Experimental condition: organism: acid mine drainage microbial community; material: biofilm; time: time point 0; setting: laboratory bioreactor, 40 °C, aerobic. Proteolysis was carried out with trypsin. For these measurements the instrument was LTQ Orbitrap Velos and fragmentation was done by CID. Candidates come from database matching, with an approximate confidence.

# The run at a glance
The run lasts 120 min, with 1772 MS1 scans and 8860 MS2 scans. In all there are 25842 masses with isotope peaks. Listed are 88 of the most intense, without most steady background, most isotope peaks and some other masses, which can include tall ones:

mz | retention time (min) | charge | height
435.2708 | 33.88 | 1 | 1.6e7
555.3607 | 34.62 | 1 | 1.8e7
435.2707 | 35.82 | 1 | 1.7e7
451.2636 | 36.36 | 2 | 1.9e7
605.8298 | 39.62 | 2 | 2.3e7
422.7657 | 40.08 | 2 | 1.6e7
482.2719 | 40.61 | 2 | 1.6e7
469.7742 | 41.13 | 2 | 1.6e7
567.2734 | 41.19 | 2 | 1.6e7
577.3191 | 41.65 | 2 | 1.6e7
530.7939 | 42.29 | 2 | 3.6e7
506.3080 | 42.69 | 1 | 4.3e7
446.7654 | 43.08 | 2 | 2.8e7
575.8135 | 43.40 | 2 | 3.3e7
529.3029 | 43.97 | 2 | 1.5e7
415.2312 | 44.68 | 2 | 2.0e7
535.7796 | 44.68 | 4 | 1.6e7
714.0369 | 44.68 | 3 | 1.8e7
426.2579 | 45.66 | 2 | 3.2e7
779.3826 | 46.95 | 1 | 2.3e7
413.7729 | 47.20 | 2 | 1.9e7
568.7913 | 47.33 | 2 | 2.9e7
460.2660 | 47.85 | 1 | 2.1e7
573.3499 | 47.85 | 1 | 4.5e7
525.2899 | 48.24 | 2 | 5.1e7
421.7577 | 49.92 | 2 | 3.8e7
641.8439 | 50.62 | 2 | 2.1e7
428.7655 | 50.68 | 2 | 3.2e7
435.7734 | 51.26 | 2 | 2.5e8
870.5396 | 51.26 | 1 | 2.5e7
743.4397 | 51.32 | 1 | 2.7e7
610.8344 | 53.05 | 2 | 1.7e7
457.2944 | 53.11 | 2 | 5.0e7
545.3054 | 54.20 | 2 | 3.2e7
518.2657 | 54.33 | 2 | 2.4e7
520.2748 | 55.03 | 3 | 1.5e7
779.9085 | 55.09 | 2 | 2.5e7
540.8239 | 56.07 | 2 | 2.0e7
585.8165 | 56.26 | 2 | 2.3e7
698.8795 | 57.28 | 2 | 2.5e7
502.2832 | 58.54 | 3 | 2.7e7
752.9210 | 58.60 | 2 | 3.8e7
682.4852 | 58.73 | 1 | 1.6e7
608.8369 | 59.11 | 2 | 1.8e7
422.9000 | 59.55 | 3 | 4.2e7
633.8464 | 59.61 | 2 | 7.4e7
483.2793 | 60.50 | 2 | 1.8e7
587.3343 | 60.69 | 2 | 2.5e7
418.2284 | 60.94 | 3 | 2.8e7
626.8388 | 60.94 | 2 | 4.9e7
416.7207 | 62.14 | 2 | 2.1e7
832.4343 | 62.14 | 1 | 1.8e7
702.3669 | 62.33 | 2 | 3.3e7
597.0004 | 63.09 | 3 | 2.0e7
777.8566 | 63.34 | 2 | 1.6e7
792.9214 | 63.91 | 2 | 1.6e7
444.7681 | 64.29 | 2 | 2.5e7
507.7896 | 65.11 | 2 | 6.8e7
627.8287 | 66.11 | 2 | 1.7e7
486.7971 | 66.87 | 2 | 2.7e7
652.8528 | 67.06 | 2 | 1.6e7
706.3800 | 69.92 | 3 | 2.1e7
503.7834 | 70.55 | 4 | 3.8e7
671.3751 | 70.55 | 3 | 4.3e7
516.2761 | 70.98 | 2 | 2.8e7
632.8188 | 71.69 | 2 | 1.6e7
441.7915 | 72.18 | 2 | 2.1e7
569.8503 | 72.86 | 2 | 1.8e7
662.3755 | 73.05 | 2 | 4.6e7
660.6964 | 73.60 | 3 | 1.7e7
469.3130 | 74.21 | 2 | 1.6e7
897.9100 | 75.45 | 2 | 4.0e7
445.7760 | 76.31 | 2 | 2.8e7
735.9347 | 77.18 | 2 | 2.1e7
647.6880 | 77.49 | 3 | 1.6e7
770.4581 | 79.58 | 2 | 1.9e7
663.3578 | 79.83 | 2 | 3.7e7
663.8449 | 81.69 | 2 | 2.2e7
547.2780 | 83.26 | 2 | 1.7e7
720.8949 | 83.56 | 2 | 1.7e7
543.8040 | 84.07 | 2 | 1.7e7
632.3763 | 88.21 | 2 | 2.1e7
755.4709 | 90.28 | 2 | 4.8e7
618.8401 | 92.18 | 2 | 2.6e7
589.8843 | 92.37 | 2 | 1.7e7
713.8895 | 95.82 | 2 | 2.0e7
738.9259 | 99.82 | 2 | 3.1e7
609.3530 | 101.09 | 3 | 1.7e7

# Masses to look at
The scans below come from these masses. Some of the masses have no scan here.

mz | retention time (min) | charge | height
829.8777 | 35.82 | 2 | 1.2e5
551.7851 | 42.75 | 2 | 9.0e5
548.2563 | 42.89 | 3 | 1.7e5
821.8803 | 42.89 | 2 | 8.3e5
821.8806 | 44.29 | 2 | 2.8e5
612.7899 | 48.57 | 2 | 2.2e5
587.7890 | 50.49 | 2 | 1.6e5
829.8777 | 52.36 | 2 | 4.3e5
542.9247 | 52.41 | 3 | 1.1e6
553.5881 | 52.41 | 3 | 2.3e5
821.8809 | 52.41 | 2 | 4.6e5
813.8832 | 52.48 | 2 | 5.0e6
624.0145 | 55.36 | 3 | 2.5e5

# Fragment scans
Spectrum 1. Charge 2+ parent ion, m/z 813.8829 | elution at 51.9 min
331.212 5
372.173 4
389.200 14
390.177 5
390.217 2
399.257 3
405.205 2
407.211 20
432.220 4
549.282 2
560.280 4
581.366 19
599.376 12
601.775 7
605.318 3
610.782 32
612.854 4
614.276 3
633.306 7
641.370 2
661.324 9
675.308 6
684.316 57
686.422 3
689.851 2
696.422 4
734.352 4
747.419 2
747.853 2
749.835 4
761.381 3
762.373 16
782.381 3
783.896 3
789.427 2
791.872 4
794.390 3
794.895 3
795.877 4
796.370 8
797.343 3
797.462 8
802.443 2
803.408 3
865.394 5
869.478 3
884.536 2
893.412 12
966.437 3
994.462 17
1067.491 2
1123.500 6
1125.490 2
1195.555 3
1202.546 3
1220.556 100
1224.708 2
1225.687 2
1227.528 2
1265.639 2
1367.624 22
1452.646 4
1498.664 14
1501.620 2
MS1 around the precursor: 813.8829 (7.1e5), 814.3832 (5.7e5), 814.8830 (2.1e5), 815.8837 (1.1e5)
Best match: KMFPETMTTQQER 0.99
Annotated peaks:
  389.200 b3-H2O
  407.211 b3
  432.220 y3
  560.280 y4
  601.775 y10-H2O^2
  610.782 y10^2
  633.306 b5
  661.324 y5
  675.308 y11-H2O^2
  684.316 y11^2
  734.352 b6
  749.835 y12^2
  762.373 y6
  865.394 b7
  893.412 y7
  966.437 b8
  994.462 y8
  1067.491 b9
  1123.500 y9
  1195.555 b10
  1202.546 y10-H2O
  1220.556 y10
  1367.624 y11
  1452.646 b12
  1498.664 y12

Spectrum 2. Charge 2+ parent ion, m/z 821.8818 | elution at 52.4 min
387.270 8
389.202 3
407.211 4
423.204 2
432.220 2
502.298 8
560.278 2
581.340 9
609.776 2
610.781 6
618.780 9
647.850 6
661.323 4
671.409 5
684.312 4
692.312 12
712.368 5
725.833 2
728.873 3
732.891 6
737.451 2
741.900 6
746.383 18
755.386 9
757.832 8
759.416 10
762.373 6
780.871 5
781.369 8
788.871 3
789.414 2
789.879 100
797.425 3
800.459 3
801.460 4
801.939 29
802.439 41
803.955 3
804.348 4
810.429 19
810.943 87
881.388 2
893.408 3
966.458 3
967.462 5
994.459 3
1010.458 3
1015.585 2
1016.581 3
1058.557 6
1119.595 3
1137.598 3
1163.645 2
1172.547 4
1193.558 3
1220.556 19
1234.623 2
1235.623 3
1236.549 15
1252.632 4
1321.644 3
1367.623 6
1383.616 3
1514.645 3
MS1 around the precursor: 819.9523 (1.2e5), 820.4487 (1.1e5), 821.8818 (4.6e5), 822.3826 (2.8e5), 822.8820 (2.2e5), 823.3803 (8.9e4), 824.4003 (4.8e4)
Compared with scan 1, the neutral mass is about 16.00 Da heavier. Recurring here: that scan's b3, y3, y4, y5 and y6. Moved by the same mass, divided by the ion's charge: that scan's b7 to 881.388, y8 to 1010.458, y10 to 1236.549, y10^2 to 618.780, y11 to 1383.616.
Best match: KMFPETM(ox)TTQQER 0.55; alternatively KM(ox)FPETMTTQQER 0.35
The peaks do not settle the modification site.
Annotated peaks for the first candidate:
  389.202 b3-H2O
  407.211 b3
  432.220 y3
  560.278 y4
  609.776 y10-H2O^2
  618.780 y10^2
  661.323 y5
  692.312 y11^2
  725.833 y12-CH4SO^2
  757.832 y12^2
  762.373 y6
  789.879 parent-CH4SO^2
  881.388 b7
  1010.458 y8
  1172.547 y10-CH4SO
  1236.549 y10
  1383.616 y11
  1514.645 y12

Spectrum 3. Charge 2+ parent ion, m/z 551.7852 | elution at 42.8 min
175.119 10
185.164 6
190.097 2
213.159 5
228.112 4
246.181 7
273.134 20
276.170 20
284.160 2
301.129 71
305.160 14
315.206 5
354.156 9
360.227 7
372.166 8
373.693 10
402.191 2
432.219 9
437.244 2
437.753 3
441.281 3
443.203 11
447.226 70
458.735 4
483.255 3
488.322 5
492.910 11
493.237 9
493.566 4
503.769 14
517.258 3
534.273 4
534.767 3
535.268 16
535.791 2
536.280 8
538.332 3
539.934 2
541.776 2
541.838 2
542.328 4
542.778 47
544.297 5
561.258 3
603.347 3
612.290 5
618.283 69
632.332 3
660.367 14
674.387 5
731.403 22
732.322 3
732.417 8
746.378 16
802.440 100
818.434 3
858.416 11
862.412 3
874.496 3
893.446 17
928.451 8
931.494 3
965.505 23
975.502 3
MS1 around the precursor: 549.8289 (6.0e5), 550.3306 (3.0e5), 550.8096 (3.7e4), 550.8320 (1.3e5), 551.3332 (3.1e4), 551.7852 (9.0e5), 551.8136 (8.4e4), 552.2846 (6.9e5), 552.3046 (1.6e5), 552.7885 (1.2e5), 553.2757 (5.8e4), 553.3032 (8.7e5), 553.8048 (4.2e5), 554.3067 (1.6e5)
Best match: HYAAGTLVDR 0.99
Annotated peaks:
  175.119 y1
  185.164 int LV-CO
  213.159 int LV
  273.134 a2
  301.129 b2
  354.156 b3-H2O
  372.166 b3
  443.203 b4
  483.255 y9^2
  542.778 parent-H2O^2
  603.347 y5
  660.367 y6
  731.403 y7
  802.440 y8
  928.451 b9
  965.505 y9

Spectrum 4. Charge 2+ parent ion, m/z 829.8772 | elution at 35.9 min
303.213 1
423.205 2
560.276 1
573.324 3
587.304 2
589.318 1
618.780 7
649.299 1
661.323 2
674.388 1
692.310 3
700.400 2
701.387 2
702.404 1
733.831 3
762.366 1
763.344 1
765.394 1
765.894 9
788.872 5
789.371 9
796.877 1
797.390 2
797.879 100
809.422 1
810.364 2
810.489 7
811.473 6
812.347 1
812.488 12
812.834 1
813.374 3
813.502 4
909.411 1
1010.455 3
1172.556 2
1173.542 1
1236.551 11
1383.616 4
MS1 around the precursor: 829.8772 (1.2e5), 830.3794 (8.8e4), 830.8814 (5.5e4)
Relative to scan 1, the neutral mass is about 31.99 Da heavier. Shared peaks include that scan's y4, y5 and y6.
Best match: KM(ox)FPETM(ox)TTQQER 0.99
Annotated peaks:
  423.205 b3
  560.276 y4
  618.780 y10^2
  649.299 b5
  661.323 y5
  692.310 y11^2
  762.366 y6
  797.879 parent-CH4SO^2
  909.411 y7
  1010.455 y8
  1172.556 y10-CH4SO
  1236.551 y10
  1383.616 y11

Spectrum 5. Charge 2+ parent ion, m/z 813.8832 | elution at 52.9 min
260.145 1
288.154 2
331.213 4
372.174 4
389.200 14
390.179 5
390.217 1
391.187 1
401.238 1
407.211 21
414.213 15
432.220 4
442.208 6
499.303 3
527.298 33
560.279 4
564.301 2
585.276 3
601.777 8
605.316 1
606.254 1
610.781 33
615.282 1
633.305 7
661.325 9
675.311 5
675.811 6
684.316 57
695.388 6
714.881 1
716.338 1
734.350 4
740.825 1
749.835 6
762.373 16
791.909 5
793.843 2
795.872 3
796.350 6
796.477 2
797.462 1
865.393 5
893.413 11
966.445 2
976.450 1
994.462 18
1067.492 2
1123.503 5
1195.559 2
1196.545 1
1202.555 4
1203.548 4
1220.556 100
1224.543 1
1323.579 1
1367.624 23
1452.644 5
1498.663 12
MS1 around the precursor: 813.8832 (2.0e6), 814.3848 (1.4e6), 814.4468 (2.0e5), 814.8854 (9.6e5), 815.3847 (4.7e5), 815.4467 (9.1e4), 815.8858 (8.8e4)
Same precursor as scan 1. Recurring here: scan 1's y8, y9, y10, y10^2, y11, y11^2, y12 and y12^2.
Best match: KMFPETMTTQQER 0.99
Annotated peaks:
  260.145 b2
  389.200 b3-H2O
  407.211 b3
  414.213 y3-H2O
  432.220 y3
  560.279 y4
  601.777 y10-H2O^2
  610.781 y10^2
  633.305 b5
  661.325 y5
  675.311 y11-H2O^2
  675.811 y11-H2O^2 13C
  684.316 y11^2
  716.338 b6-H2O
  734.350 b6
  740.825 y12-H2O^2
  749.835 y12^2
  762.373 y6
  865.393 b7
  893.413 y7
  966.445 b8
  976.450 y8-H2O
  994.462 y8
  1067.492 b9
  1123.503 y9
  1202.555 y10-H2O
  1203.548 y10-H2O 13C
  1220.556 y10
  1367.624 y11
  1452.644 b12
  1498.663 y12

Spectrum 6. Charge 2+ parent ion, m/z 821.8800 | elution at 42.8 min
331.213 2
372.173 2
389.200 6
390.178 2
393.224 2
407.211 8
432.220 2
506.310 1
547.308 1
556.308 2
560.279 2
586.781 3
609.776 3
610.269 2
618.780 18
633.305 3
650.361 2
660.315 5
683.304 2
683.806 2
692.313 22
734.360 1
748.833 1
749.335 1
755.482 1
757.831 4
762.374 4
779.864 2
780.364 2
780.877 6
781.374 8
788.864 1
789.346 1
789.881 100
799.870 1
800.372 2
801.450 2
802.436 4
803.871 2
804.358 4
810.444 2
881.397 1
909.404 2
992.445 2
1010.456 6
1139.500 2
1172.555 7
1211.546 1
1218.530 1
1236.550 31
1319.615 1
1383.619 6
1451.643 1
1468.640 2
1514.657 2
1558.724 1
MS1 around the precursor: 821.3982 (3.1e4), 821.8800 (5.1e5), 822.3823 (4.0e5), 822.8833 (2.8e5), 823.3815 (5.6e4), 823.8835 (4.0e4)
Compared with scan 4, the neutral mass is about 15.99 Da lighter. Recurring here: that scan's y4, y6, y7, y8, y10, y10^2, y11 and y11^2. Moved by the same mass: that scan's b3 to 407.211, b5 to 633.305.
Best match: KMFPETM(ox)TTQQER 0.99
Annotated peaks:
  389.200 b3-H2O
  407.211 b3
  432.220 y3
  560.279 y4
  586.781 y10-CH4SO^2
  609.776 y10-H2O^2
  610.269 y10-NH3^2
  618.780 y10^2
  633.305 b5
  660.315 y11-CH4SO^2
  683.304 y11-H2O^2
  683.806 y11-NH3^2
  692.313 y11^2
  734.360 b6
  748.833 y12-H2O^2
  749.335 y12-H2O^2 13C
  757.831 y12^2
  762.374 y6
  789.881 parent-CH4SO^2
  881.397 b7
  909.404 y7
  992.445 y8-H2O
  1010.456 y8
  1139.500 y9
  1172.555 y10-CH4SO
  1211.546 b10
  1218.530 y10-H2O
  1236.550 y10
  1319.615 y11-CH4SO
  1383.619 y11
  1468.640 b12
  1514.657 y12

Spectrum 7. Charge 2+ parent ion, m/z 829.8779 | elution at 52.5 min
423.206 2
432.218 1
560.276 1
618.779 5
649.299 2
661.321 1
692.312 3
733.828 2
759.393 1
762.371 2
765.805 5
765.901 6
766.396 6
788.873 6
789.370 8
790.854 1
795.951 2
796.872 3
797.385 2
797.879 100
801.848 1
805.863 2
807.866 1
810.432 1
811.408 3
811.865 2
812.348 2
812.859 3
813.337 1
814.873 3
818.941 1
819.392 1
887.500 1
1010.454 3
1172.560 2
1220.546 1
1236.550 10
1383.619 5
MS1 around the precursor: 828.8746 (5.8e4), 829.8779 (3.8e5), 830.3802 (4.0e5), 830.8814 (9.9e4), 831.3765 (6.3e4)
The same precursor as scan 4, but 17 min later. Recurring here: that scan's y4, y5, y6, y8, y10, y10^2, y11 and y11^2.
Best match: KM(ox)FPETM(ox)TTQQER 0.99
Annotated peaks:
  423.206 b3
  432.218 y3
  560.276 y4
  618.779 y10^2
  649.299 b5
  661.321 y5
  692.312 y11^2
  762.371 y6
  797.879 parent-CH4SO^2
  1010.454 y8
  1236.550 y10
  1383.619 y11

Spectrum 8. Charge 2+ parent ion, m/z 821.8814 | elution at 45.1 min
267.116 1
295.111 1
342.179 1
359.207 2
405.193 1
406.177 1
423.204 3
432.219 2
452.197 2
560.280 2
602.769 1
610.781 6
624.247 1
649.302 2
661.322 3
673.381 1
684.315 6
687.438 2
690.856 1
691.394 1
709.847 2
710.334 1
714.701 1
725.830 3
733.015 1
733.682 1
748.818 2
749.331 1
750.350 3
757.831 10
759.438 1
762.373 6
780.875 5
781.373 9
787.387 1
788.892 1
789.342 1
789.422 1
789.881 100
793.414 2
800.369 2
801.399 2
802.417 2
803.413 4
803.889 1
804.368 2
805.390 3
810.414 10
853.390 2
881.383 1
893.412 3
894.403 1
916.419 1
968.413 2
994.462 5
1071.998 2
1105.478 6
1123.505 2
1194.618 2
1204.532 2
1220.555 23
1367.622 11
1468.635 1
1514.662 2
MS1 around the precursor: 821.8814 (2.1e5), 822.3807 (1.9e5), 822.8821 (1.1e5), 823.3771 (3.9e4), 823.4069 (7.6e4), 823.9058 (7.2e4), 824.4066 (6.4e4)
The same precursor as scan 6, but 2 min later. A modification may sit on another residue here, which would move the fragments between the two sites. Recurring here: scan 6's b7, b12, y3, y4, y6, y12 and y12^2.
Best match: KM(ox)FPETMTTQQER 0.99
Annotated peaks:
  359.207 b3-CH4SO
  405.193 b3-H2O
  406.177 b3-NH3
  423.204 b3
  432.219 y3
  560.280 y4
  610.781 y10^2
  649.302 b5
  661.322 y5
  684.315 y11^2
  725.830 b12-H2O^2
  748.818 y12-H2O^2
  749.331 y12-NH3^2
  750.350 b6
  757.831 y12^2
  762.373 y6
  789.881 parent-CH4SO^2
  853.390 a7
  881.383 b7
  893.412 y7
  994.462 y8
  1105.478 y9-H2O
  1123.505 y9
  1220.555 y10
  1367.622 y11
  1468.635 b12
  1514.662 y12

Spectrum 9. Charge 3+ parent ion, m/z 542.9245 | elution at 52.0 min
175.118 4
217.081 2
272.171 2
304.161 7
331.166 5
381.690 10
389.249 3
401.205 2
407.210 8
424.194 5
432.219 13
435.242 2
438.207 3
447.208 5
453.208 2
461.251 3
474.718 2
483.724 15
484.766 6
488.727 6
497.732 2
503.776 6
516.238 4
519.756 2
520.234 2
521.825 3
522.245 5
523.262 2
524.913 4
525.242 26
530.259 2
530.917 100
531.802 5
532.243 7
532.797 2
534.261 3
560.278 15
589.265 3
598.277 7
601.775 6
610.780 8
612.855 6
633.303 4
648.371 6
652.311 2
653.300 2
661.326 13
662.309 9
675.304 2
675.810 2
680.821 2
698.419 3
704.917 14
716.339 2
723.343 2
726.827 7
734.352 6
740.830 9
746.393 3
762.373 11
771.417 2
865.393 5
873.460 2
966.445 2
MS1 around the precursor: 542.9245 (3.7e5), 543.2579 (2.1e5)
Same neutral mass as scan 5, in a different charge state. The peaks in common include scan 5's b6, b7, b8, y3, y4, y5, y6 and y10^2.
Best match: KMFPETMTTQQER 0.99
Annotated peaks:
  175.118 y1
  304.161 y2
  331.166 y5^2
  381.690 y6^2
  407.210 b3
  424.194 b7-H2O^2
  432.219 y3
  438.207 y7-H2O^2
  447.208 y7^2
  474.718 b8-H2O^2
  483.724 b8^2
  488.727 y8-H2O^2
  497.732 y8^2
  525.242 b9-H2O^2
  560.278 y4
  598.277 b10^2
  601.775 y10-H2O^2
  610.780 y10^2
  633.303 b5
  653.300 b11-H2O^2
  661.326 y5
  662.309 b11^2
  675.304 y11-H2O^2
  675.810 y11-H2O^2 13C
  716.339 b6-H2O
  726.827 b12^2
  734.352 b6
  740.830 y12-H2O^2
  762.373 y6
  865.393 b7
  966.445 b8

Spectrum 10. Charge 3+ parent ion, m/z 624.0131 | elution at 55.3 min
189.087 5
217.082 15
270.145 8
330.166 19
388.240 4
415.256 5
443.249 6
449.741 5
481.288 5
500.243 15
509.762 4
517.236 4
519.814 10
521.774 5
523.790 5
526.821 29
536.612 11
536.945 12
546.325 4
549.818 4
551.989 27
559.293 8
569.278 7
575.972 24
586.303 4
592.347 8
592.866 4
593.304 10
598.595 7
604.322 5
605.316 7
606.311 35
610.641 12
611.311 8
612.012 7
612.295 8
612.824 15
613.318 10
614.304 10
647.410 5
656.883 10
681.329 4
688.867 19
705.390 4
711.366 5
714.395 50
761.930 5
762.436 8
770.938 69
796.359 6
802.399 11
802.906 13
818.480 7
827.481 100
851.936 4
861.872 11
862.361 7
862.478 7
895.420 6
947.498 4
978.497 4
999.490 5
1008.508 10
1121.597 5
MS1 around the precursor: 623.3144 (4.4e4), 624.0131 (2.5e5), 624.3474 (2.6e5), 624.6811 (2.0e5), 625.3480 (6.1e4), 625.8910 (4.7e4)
Best match: SELIDTLHAKN(deam)GTLTKK 0.98
Annotated peaks:
  189.087 a2
  217.082 b2
  330.166 b3
  415.256 a4
  443.249 b4
  481.288 y9^2
  549.818 y10^2
  551.989 y15^3
  647.410 y6
  656.883 y12^2
  705.390 y13-H2O^2
  714.395 y13^2
  761.930 y14-H2O^2
  762.436 y7
  770.938 y14^2
  818.480 y15-H2O^2
  827.481 y15^2

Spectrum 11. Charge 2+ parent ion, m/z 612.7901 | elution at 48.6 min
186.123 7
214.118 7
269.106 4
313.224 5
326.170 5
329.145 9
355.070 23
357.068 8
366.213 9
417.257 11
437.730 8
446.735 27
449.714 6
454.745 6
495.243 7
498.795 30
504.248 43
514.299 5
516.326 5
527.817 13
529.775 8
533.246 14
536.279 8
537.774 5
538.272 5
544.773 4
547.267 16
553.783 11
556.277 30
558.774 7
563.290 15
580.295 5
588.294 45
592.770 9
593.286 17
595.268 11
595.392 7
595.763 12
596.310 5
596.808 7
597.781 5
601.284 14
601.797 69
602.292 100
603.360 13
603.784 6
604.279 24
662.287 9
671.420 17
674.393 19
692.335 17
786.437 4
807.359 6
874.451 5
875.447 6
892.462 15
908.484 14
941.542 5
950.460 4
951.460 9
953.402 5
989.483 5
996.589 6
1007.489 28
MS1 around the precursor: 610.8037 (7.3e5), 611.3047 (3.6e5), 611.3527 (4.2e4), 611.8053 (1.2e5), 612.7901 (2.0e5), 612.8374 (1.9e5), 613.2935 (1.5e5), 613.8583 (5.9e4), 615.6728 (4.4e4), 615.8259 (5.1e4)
Best match: NFRN(deam)EGFSPR 0.65
Annotated peaks:
  533.246 b4
  563.290 y5
  603.784 parent-H2O^2
  604.279 parent-NH3^2
  662.287 b5
  692.335 y6
  807.359 y7
  953.402 b8

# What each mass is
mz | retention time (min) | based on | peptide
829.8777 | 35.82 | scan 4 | KM(ox)FPETM(ox)TTQQER
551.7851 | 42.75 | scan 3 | HYAAGTLVDR
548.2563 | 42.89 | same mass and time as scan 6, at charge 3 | KMFPETM(ox)TTQQER
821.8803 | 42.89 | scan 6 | KMFPETM(ox)TTQQER
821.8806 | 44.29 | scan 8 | KM(ox)FPETMTTQQER
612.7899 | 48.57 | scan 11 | NFRN(deam)EGFSPR (uncertain)
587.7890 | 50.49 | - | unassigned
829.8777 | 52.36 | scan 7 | KM(ox)FPETM(ox)TTQQER
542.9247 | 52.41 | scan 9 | KMFPETMTTQQER
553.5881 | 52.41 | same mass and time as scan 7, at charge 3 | KM(ox)FPETM(ox)TTQQER
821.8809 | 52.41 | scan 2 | KMFPETM(ox)TTQQER (site uncertain)
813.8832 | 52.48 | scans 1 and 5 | KMFPETMTTQQER
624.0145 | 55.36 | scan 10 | SELIDTLHAKN(deam)GTLTKK